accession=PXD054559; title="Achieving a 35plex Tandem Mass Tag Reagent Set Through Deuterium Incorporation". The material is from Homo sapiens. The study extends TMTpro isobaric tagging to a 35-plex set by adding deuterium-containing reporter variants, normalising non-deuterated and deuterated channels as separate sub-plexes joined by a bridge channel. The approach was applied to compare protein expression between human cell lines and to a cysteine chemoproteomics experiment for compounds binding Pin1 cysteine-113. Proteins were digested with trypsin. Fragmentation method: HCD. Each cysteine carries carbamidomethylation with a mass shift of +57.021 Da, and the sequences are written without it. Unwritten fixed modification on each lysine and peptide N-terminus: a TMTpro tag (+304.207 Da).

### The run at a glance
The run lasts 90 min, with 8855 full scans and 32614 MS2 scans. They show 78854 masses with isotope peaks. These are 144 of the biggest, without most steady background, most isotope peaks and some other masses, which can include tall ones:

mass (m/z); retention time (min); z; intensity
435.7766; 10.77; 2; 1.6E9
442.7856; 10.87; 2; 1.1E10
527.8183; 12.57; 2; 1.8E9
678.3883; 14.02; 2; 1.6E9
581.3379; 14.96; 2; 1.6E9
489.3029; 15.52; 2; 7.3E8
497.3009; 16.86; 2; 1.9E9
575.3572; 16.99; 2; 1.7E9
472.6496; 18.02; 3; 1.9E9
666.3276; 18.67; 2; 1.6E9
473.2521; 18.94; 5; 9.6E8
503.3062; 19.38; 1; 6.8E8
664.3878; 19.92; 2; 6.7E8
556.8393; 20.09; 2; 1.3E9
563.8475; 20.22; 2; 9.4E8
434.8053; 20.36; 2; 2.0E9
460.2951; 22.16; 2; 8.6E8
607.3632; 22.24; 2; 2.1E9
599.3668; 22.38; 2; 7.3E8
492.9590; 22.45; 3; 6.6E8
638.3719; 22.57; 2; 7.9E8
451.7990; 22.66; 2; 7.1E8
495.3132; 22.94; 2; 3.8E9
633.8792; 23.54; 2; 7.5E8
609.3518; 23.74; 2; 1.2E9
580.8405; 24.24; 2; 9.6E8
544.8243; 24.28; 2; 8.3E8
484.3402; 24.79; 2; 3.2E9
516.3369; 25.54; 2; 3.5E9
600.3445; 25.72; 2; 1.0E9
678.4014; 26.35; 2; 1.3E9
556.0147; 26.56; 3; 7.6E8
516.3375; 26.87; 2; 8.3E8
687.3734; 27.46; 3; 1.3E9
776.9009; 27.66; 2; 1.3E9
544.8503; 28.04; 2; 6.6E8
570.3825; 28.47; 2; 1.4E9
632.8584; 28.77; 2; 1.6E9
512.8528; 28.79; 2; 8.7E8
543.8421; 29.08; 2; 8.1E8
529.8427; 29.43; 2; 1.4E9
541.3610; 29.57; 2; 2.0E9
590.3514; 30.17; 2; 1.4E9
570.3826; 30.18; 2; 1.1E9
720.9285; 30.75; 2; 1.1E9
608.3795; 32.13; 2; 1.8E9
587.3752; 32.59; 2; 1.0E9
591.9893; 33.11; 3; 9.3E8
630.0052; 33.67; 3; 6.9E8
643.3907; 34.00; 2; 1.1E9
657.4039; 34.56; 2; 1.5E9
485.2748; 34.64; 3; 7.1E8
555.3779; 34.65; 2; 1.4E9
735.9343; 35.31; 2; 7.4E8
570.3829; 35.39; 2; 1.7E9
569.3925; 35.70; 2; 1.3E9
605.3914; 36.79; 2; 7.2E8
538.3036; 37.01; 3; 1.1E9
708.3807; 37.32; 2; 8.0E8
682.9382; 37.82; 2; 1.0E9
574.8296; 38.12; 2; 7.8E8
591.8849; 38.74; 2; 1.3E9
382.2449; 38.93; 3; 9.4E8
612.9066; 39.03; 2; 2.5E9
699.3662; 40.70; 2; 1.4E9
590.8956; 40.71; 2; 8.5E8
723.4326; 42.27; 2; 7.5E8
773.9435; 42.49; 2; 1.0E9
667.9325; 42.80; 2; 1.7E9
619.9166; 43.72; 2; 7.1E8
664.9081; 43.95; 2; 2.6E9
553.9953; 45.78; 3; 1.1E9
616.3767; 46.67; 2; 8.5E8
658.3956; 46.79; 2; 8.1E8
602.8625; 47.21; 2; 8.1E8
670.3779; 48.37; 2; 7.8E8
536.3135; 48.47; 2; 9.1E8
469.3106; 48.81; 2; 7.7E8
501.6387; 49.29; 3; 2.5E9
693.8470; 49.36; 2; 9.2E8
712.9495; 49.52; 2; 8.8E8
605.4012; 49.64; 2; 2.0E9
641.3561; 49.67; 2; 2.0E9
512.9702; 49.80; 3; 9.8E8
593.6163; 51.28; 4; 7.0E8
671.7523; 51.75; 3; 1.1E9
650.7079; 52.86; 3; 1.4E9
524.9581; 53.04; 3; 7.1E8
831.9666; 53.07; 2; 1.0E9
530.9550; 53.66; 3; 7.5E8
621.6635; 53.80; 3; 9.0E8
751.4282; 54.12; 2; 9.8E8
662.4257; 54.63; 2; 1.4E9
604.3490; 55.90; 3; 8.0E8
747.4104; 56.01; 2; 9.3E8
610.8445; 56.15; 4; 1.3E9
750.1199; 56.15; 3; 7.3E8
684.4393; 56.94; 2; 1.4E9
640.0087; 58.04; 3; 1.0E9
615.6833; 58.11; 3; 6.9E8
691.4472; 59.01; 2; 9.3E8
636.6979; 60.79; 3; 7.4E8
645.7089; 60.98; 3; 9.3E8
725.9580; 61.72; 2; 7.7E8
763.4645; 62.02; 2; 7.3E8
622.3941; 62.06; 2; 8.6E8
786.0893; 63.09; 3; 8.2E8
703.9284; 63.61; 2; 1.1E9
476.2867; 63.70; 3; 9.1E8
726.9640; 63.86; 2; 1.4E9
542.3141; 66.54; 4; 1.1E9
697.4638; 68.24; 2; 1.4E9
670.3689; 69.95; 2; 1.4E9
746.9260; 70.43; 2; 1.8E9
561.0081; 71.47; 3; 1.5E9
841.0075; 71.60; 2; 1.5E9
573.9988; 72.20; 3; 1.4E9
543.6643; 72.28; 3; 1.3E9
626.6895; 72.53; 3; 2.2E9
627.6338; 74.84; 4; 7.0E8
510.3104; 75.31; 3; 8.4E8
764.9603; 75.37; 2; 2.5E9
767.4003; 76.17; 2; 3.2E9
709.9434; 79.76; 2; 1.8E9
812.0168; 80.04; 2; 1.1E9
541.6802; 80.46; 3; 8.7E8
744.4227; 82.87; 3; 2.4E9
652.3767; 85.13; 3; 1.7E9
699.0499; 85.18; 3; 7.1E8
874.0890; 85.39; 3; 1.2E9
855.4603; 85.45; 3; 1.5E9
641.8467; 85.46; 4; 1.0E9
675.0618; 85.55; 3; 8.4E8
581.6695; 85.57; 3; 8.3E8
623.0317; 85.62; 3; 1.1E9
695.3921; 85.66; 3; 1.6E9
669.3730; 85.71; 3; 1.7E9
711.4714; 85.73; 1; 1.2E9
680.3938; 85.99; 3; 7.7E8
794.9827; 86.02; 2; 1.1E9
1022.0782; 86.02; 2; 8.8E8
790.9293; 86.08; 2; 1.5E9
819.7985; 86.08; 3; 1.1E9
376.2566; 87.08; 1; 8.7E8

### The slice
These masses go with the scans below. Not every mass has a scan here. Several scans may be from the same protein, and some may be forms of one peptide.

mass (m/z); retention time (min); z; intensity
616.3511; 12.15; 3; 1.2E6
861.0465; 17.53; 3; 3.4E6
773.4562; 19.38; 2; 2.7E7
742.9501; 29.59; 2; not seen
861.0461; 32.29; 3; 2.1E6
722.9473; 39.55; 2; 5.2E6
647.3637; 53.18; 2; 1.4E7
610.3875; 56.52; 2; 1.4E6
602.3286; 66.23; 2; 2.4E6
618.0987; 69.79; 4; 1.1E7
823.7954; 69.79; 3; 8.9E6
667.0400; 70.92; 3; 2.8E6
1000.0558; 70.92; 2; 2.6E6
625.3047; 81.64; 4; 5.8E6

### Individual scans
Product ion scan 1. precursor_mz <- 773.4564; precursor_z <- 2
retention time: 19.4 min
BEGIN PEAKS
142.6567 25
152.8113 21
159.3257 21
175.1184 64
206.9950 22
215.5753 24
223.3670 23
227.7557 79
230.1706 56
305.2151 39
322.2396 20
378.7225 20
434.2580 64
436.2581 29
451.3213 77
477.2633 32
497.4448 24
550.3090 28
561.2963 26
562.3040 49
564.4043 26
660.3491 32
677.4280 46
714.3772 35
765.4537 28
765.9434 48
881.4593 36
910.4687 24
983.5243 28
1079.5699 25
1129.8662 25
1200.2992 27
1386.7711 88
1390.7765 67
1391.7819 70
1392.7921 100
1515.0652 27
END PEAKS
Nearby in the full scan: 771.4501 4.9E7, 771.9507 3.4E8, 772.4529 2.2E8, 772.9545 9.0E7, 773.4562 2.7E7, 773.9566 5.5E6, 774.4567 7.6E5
Match: unidentified

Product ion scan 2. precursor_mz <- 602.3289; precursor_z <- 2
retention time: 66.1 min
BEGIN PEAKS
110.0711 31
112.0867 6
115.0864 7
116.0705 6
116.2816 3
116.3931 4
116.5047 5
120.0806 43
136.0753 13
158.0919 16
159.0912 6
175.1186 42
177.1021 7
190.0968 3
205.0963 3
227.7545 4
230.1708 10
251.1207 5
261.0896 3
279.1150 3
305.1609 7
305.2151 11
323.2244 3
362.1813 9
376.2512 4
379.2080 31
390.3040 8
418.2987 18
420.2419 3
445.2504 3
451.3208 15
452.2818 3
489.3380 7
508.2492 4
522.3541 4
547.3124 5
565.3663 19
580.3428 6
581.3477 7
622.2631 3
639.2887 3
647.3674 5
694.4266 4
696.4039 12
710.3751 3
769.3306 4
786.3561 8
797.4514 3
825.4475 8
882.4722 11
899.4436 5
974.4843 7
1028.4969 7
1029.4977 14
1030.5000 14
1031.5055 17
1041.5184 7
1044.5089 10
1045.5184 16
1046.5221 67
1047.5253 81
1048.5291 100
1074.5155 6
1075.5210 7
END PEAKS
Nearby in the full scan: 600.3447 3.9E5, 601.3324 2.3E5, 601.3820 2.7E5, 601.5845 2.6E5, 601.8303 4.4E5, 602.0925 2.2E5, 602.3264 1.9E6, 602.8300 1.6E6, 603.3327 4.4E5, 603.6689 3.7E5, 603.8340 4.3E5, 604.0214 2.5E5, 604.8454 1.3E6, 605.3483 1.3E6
Match: LFMEGFR (0.99)
Source protein: Protein lin-28 homolog B (LIN28B, Q6ZN17)
Explained peaks: Imm-R-NH3 (112.09), Imm-F (120.08), y(1)-NH3+ (158.09), y(1)+ (175.12), y(2)-NH3+ (305.16), tag ion (305.22), y(3)-NH3+ (362.18), y(3)+ (379.21), a(1)+ (390.30), b(1)+ (418.30), y(4)+ (508.25), b(2)+ (565.37), y(5)-NH3+ (622.26), y(5)+ (639.29), b(3)+ (696.40), y(6)-NH3+ (769.33), y(6)+ (786.36), a(4)+ (797.45), b(4)+ (825.45), b(5)+ (882.47)

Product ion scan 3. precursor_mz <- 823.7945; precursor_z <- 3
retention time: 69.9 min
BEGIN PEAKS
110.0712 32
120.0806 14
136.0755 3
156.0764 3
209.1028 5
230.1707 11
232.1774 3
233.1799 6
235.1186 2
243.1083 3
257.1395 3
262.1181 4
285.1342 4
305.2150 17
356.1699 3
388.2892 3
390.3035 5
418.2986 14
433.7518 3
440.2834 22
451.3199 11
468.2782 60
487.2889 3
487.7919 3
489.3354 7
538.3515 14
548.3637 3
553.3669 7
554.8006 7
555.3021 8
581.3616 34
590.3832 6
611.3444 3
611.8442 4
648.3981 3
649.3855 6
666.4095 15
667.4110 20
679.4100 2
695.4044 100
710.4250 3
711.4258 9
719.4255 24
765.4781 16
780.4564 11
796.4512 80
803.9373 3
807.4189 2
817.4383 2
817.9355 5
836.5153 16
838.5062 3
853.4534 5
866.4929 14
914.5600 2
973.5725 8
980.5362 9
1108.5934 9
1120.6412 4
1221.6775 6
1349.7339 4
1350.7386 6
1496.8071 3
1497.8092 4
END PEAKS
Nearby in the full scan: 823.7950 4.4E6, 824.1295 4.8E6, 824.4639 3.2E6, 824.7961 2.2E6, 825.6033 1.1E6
Match: IATEFNQLQFHAVQSK (0.99)
Source protein: Conserved oligomeric Golgi complex subunit 2 (COG2, Q14746)
Explained peaks: Imm-H (110.07), Imm-F (120.08), tag ion (305.22), internal FHA (356.17), a(1)+ (390.30), b(1)+ (418.30), y(1)+ (451.32), y(6)++ (487.29), y(6)++ 13C (487.79), b(2)+ (489.34), y(2)+ (538.35), b(3)+ (590.38), y(3)-H2O+ (648.40), y(3)-NH3+ (649.39), y(3)+ (666.41), b(4)+ (719.43), y(4)+ (765.48), b(11)++ (817.44), y(5)+ (836.52), b(5)+ (866.49), y(6)+ (973.57), b(6)+ (980.54), b(7)+ (1108.59), y(7)+ (1120.64), b(8)+ (1221.68), b(9)+ (1349.73), b(9)+ 13C (1350.74), b(10)+ (1496.81), b(10)+ 13C (1497.81)

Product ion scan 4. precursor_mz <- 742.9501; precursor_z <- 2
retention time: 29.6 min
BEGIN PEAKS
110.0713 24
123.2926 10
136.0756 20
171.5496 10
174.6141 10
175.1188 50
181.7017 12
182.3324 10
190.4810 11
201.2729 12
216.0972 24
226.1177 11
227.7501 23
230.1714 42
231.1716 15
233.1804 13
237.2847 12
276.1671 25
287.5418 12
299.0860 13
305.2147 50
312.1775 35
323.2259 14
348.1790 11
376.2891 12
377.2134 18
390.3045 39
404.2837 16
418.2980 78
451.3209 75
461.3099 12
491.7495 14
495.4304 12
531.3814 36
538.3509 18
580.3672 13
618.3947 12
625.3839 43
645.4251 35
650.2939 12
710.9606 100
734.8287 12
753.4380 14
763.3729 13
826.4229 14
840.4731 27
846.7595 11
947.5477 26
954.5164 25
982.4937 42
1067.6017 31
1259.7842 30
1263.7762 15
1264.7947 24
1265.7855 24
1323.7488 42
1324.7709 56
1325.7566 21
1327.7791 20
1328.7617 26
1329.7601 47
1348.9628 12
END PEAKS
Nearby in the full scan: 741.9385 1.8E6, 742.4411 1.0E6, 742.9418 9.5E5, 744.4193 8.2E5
Match: ILNSQSSK (0.99)
Source protein: Conserved oligomeric Golgi complex subunit 2 (COG2, Q14746)
Explained peaks: tag ion (305.21), a(1)+ (390.30), b(1)+ (418.30), y(1)+ (451.32), b(2)+ (531.38), y(2)+ (538.35), y(3)+ (625.38), b(3)+ (645.43), y(4)+ (753.44), y(5)+ (840.47), b(6)+ (947.55), y(6)+ (954.52), y(7)+ (1067.60)

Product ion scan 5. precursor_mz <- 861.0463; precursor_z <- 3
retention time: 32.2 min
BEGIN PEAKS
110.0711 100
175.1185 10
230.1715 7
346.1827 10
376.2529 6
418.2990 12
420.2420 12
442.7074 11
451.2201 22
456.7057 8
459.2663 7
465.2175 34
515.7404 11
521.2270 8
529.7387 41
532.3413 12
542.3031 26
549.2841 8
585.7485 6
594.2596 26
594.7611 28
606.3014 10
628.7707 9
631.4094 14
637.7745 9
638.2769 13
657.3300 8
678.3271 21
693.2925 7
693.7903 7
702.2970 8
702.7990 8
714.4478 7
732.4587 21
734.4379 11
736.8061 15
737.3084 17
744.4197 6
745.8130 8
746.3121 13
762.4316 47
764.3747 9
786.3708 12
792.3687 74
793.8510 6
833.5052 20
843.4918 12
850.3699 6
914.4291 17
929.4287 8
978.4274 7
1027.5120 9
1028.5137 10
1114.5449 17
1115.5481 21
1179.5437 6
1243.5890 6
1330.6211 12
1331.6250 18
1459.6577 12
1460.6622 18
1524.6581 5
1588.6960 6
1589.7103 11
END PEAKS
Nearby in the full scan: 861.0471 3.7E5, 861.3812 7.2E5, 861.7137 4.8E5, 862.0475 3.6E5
Match: DEENHEESESLQEDM(+15.99)LGNR (0.99)
Source protein: Cell division cycle and apoptosis regulator protein 1 (CCAR1, Q8IX12)
Explained peaks: Imm-H (110.07), y(1)+ (175.12), y(3)+ (346.18), b(1)+ (420.24), b(5)-NH3++ (456.71), y(4)+ (459.27), b(5)++ (465.22), b(6)-NH3++ (521.23), b(6)++ (529.74), y(5)-CH4SO+ (542.30), b(2)+ (549.28), b(7)-NH3++ (585.75), b(7)++ (594.26), b(7)++ 13C (594.76), y(5)+ (606.30), b(8)-H2O++ (628.77), b(8)++ (637.77), b(8)++ 13C (638.28), y(6)-CH4SO+ (657.33), b(3)+ (678.33), b(9)-H2O++ (693.29), b(9)-NH3++ (693.79), b(9)++ (702.30), b(9)++ 13C (702.80), b(10)-H2O++ (736.81), b(10)-H2O++ 13C (737.31), b(10)++ (745.81), b(10)++ 13C (746.31), a(4)+ (764.37), y(7)-CH4SO+ (786.37), b(4)+ (792.37), y(7)+ (850.37), y(8)-CH4SO+ (914.43), b(5)+ (929.43), y(8)+ (978.43), y(9)-CH4SO+ (1027.51), y(9)-CH4SO+ 13C (1028.51), y(10)-CH4SO+ (1114.54), y(10)-CH4SO+ 13C (1115.55), y(11)-CH4SO+ (1243.59), y(12)-CH4SO+ (1330.62), y(12)-CH4SO+ 13C (1331.63), y(13)-CH4SO+ (1459.66), y(13)-CH4SO+ 13C (1460.66)

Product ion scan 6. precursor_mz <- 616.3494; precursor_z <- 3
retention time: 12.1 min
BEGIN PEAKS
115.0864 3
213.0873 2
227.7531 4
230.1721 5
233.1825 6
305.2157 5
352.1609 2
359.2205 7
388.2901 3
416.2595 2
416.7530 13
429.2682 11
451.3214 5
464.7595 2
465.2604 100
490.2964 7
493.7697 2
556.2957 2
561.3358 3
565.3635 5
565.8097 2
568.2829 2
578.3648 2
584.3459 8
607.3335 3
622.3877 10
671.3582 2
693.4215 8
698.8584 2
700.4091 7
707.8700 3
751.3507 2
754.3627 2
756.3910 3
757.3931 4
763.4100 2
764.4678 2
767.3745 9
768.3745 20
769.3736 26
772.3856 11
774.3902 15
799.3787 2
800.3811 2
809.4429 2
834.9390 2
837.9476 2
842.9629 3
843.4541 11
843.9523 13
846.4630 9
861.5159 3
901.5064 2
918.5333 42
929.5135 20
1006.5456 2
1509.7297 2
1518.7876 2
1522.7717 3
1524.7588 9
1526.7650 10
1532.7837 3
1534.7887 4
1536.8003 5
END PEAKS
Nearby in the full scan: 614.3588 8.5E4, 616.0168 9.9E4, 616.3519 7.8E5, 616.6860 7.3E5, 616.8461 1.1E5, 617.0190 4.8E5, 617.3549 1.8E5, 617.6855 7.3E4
Match: GGAARPN(+0.98)GPAAGNK (0.99)
Source protein: Ras-related protein Rab-5C (RAB5C, P51148)
Explained peaks: internal PN(+0.98) (213.09), tag ion (305.22), b(5)++ (359.22), y(1)+ (451.32), b(7)++ (465.26), b(3)+ (490.30), b(8)++ (493.77), b(4)+ (561.34), y(2)+ (565.36), y(9)++ (565.81), y(3)+ (622.39), y(4)+ (693.42), b(13)++ (698.86), b(5)-NH3+ (700.41), y(5)+ (764.47), y(6)+ (861.52), y(7)-NH3+ (901.51), y(7)+ (918.53), b(7)+ (929.51)

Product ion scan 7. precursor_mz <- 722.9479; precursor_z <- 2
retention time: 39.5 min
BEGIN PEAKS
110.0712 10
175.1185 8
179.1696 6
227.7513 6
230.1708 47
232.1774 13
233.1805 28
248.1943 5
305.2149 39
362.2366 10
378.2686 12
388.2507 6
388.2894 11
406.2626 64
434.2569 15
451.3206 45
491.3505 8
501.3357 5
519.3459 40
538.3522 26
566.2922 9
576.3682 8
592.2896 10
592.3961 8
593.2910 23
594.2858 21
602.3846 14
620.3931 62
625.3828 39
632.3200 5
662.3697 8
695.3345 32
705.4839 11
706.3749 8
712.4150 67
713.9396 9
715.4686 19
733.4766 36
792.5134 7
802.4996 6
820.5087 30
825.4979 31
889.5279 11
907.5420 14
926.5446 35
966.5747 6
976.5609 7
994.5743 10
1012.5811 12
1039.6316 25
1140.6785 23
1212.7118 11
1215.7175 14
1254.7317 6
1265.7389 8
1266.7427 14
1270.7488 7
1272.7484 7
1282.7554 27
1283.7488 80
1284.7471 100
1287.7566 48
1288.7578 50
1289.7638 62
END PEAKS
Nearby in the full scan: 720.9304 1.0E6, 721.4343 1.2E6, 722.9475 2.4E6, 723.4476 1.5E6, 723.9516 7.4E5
Match: TLTLSSSK (0.99)
Source protein: Calmodulin-regulated spectrin-associated protein 1 (CAMSAP1, Q5T5Y3)
Explained peaks: tag ion (305.21), a(1)+ (378.27), b(1)+ (406.26), y(1)+ (451.32), a(2)+ (491.35), b(2)-H2O+ (501.34), b(2)+ (519.35), y(2)+ (538.35), a(3)+ (592.40), b(3)-H2O+ (602.38), b(3)+ (620.39), y(3)+ (625.38), a(4)+ (705.48), y(4)+ (712.42), precursor-H2O++ (713.94), b(4)-H2O+ (715.47), b(4)+ (733.48), a(5)+ (792.51), b(5)-H2O+ (802.50), b(5)+ (820.51), y(5)+ (825.50), b(6)-H2O+ (889.53), b(6)+ (907.54), y(6)+ (926.54), a(7)+ (966.57), b(7)-H2O+ (976.56), b(7)+ (994.57), y(7)+ (1039.63)

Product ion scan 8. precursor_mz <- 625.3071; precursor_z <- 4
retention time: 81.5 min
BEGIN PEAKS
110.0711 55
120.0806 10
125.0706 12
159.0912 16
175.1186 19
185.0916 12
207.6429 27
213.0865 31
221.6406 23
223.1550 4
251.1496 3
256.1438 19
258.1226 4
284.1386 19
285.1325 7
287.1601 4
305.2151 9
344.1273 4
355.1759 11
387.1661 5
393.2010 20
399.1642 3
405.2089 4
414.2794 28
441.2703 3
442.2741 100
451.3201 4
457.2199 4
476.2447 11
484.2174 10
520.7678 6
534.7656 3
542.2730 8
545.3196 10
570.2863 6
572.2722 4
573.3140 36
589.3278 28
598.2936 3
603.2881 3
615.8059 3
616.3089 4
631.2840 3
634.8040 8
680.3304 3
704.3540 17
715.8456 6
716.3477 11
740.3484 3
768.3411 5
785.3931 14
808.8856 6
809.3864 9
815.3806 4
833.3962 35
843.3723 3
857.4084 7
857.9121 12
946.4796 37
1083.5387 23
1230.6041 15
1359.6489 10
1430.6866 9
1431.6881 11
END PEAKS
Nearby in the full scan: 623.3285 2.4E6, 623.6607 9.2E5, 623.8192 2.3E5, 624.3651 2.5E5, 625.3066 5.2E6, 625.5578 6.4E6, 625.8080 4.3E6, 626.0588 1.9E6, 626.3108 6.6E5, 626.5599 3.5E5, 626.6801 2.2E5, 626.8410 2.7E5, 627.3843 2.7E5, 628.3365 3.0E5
Match: HMPDPWAEFHLEDIATER (0.99)
Source protein: Eukaryotic elongation factor 2 kinase (EEF2K, O00418)
Explained peaks: Imm-H (110.07), Imm-F (120.08), Imm-W (159.09), y(1)+ (175.12), internal PD-CO (185.09), internal PD (213.09), b(1)++ (221.64), internal HL-CO (223.16), internal HL (251.15), internal PW-CO (256.14), internal WA (258.12), internal PW (284.14), internal FH (285.13), b(2)++ (287.16), tag ion (305.22), internal MPD (344.13), internal PWA (355.18), internal WAE (387.17), b(4)++ (393.20), internal DPW (399.16), y(3)+ (405.21), a(1)+ (414.28), b(1)+ (442.27), y(4)+ (476.24), internal PWAE (484.22), b(6)++ (534.77), y(9)++ (542.27), a(2)+ (545.32), b(7)++ (570.29), b(2)+ (573.31), y(5)+ (589.33), y(10)++ (615.81), y(10)++ 13C (616.31), internal PWAEF (631.28), b(8)++ (634.80), y(11)++ (680.33), y(6)+ (704.35), y(12)++ (715.85), y(12)++ 13C (716.35), internal PWAEFH (768.34), b(4)+ (785.39), y(13)++ (808.89), y(13)++ 13C (809.39), y(7)-H2O+ (815.38), y(7)+ (833.40), y(14)++ (857.41), y(14)++ 13C (857.91), y(8)+ (946.48), y(9)+ (1083.54), y(10)+ (1230.60), y(11)+ (1359.65), y(12)+ (1430.69), y(12)+ 13C (1431.69)

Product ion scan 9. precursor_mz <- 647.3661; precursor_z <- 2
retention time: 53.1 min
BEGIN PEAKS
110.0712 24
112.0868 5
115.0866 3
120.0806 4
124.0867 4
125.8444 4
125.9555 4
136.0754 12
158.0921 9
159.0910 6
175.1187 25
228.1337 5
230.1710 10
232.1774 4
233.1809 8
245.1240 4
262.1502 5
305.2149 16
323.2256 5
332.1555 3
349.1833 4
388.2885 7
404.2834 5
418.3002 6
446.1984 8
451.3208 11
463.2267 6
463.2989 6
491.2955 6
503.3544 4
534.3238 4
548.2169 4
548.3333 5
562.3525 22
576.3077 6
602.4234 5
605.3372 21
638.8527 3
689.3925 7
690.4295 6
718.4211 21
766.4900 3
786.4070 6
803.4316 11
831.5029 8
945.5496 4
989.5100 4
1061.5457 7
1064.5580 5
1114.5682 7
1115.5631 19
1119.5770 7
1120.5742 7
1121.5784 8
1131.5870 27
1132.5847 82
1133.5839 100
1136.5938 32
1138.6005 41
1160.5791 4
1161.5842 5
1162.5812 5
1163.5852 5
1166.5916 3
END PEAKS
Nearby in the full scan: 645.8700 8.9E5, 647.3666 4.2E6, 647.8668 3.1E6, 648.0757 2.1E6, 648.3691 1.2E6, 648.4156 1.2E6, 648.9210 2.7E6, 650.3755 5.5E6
Match: WNLLNSSR (0.99)
Source protein: Eukaryotic elongation factor 2 kinase (EEF2K, O00418)
Explained peaks: Imm-R-NH3 (112.09), y(1)-NH3+ (158.09), Imm-W (159.09), y(1)+ (175.12), y(2)-NH3+ (245.12), y(2)+ (262.15), tag ion (305.21), y(3)-NH3+ (332.16), y(3)+ (349.18), y(4)-NH3+ (446.20), y(4)+ (463.23), a(1)+ (463.30), b(1)+ (491.30), y(5)+ (576.31), b(2)+ (605.34), precursor-NH3++ (638.85), y(6)+ (689.39), a(3)+ (690.43), b(3)+ (718.42), y(7)-NH3+ (786.41), y(7)+ (803.43), b(4)+ (831.50), b(5)+ (945.55)

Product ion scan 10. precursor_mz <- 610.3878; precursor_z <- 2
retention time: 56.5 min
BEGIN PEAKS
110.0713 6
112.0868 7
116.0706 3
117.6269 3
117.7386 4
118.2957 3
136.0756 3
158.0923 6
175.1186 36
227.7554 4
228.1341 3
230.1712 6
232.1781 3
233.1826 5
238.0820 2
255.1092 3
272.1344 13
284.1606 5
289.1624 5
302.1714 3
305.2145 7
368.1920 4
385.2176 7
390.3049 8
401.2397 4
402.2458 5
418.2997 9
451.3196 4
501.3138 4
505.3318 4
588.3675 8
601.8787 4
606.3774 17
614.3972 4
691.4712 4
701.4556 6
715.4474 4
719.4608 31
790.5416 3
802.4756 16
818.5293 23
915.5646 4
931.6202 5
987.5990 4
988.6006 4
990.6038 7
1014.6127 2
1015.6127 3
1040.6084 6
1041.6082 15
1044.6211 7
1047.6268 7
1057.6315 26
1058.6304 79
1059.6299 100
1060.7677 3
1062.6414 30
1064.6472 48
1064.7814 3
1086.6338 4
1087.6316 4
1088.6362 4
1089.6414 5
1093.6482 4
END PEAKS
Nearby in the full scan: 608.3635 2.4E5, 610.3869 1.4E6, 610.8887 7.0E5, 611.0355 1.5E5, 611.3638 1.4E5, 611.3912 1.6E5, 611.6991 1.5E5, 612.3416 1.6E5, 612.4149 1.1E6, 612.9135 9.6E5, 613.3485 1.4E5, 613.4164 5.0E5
Match: LSTLVLNR (0.99)
Source protein: 60 kDa heat shock protein, mitochondrial (HSPD1, P10809)
Explained peaks: Imm-R-NH3 (112.09), y(1)-NH3+ (158.09), y(1)+ (175.12), y(2)-NH3+ (272.13), internal STL-H2O (284.16), y(2)+ (289.16), internal STL (302.17), tag ion (305.21), y(3)-NH3+ (385.22), a(1)+ (390.30), internal STLV (401.24), y(3)+ (402.25), b(1)+ (418.30), y(4)+ (501.31), b(2)+ (505.33), b(3)-H2O+ (588.37), precursor-NH3++ (601.88), b(3)+ (606.38), y(5)+ (614.40), a(4)+ (691.47), b(4)-H2O+ (701.46), y(6)+ (715.45), b(4)+ (719.46), y(7)+ (802.48), b(5)+ (818.53), b(6)+ (931.62)

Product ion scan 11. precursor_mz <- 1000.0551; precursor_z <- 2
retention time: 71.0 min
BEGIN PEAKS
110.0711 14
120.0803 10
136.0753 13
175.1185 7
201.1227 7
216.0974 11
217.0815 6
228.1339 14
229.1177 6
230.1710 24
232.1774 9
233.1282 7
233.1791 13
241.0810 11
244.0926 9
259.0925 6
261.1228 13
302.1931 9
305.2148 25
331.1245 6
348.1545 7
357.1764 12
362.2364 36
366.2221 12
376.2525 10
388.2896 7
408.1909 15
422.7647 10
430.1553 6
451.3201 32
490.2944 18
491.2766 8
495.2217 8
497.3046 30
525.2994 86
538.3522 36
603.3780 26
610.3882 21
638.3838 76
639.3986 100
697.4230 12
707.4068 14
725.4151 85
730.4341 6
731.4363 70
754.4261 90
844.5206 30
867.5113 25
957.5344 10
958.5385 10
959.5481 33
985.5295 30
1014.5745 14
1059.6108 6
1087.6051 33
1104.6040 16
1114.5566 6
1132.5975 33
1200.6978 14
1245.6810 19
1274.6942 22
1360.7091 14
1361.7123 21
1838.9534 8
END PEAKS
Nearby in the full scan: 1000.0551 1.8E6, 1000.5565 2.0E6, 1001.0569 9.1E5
Match: GYISPYFIN(+0.98)TSK (0.99)
Source protein: 60 kDa heat shock protein, mitochondrial (HSPD1, P10809)
Explained peaks: Imm-F (120.08), Imm-Y (136.08), internal IS (201.12), internal N(+0.98)T (217.08), internal IN(+0.98) (229.12), internal PY-CO (233.13), internal PY (261.12), tag ion (305.21), internal SPY (348.15), b(1)+ (362.24), internal PYF (408.19), y(1)+ (451.32), internal SPYF (495.22), a(2)+ (497.30), b(2)+ (525.30), y(2)+ (538.35), a(3)+ (610.39), b(3)+ (638.38), y(3)+ (639.40), a(4)+ (697.42), b(4)-H2O+ (707.41), b(4)+ (725.42), y(4)+ (754.43), y(5)+ (867.51), a(6)+ (957.53), a(6)+ 13C (958.54), b(6)+ (985.53), y(6)+ (1014.57), a(7)+ (1104.60), b(7)+ (1132.60), b(8)+ (1245.68), y(8)+ (1274.69), b(9)+ (1360.71), b(9)+ 13C (1361.71)

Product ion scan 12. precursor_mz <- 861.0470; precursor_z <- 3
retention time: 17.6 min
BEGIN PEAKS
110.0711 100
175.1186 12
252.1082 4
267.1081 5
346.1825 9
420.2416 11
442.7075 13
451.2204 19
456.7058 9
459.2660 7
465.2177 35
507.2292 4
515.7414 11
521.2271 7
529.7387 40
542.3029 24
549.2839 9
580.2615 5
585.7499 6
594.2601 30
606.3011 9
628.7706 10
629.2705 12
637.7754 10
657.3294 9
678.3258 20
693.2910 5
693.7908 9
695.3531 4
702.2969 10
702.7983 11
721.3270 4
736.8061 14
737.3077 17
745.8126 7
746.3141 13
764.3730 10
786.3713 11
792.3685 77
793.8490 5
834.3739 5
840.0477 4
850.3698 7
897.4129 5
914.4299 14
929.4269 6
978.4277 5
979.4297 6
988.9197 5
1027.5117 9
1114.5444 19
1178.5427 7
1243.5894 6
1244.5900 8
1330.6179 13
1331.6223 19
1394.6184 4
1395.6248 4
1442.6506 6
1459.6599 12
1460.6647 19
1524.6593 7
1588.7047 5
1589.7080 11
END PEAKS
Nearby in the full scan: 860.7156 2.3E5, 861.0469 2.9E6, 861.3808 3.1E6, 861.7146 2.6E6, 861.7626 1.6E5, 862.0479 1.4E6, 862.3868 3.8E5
Same precursor as scan 5, but 15 min earlier. The peaks in common include that scan's b(9)++, b(10)++, y(1)+, y(3)+, y(4)+, y(5)+, y(7)+ and y(8)+.
Match: DEENHEESESLQEDM(+15.99)LGNR (0.99)
Source protein: Cell division cycle and apoptosis regulator protein 1 (CCAR1, Q8IX12)
Explained peaks: Imm-H (110.07), y(1)+ (175.12), internal NH (252.11), internal HE (267.11), y(3)+ (346.18), b(1)+ (420.24), b(5)-NH3++ (456.71), y(4)+ (459.27), b(5)++ (465.22), b(6)-NH3++ (521.23), b(6)++ (529.74), y(5)-CH4SO+ (542.30), b(2)+ (549.28), b(7)-NH3++ (585.75), b(7)++ (594.26), y(5)+ (606.30), b(8)-H2O++ (628.77), b(8)-H2O++ 13C (629.27), b(8)++ (637.78), y(6)-CH4SO+ (657.33), b(3)+ (678.33), b(9)-H2O++ (693.29), b(9)-H2O++ 13C (693.79), b(9)++ (702.30), b(9)++ 13C (702.80), y(6)+ (721.33), b(10)-H2O++ (736.81), b(10)-H2O++ 13C (737.31), b(10)++ (745.81), b(10)++ 13C (746.31), a(4)+ (764.37), y(7)-CH4SO+ (786.37), b(4)+ (792.37), b(11)-NH3++ (793.85), y(7)+ (850.37), y(8)-CH4SO+ (914.43), b(5)+ (929.43), y(8)+ (978.43), y(8)+ 13C (979.43), y(9)-CH4SO+ (1027.51), y(10)-CH4SO+ (1114.54), y(10)+ (1178.54), y(11)-CH4SO+ (1243.59), y(11)-CH4SO+ 13C (1244.59), y(12)-CH4SO+ (1330.62), y(12)-CH4SO+ 13C (1331.62), y(12)+ (1394.62), y(12)+ 13C (1395.62), y(13)-CH4SO+ (1459.66), y(13)-CH4SO+ 13C (1460.66), y(14)-CH4SO+ (1588.70)

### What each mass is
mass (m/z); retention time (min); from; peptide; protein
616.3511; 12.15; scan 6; GGAARPN(+0.98)GPAAGNK; RAB5C
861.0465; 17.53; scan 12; DEENHEESESLQEDM(+15.99)LGNR; CCAR1
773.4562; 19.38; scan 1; unknown; -
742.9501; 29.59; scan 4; ILNSQSSK; COG2
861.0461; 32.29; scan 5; DEENHEESESLQEDM(+15.99)LGNR; CCAR1
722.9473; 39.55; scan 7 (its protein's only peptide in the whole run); TLTLSSSK; CAMSAP1 (rests on one peptide)
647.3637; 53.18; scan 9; WNLLNSSR; EEF2K
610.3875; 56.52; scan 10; LSTLVLNR; HSPD1
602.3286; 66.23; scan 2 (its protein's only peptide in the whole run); LFMEGFR; LIN28B (rests on one peptide)
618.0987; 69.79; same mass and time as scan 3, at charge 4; IATEFNQLQFHAVQSK; COG2
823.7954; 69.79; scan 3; IATEFNQLQFHAVQSK; COG2
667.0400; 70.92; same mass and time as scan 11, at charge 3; GYISPYFIN(+0.98)TSK; HSPD1
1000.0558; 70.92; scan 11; GYISPYFIN(+0.98)TSK; HSPD1
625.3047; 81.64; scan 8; HMPDPWAEFHLEDIATER; EEF2K

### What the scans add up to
- Scans 3 and 4: 2 peptides of Conserved oligomeric Golgi complex subunit 2 (COG2, Q14746). These scans cover residues 146-153 and 173-188 of its 738 residues.
- Scans 8 and 9: 2 peptides of Eukaryotic elongation factor 2 kinase (EEF2K, O00418). These scans cover residues 94-111 and 486-493 of its 725 residues.
- Scans 10 and 11: 2 peptides of 60 kDa heat shock protein, mitochondrial (HSPD1, P10809). These scans cover residues 222-233 and 283-290 of its 573 residues.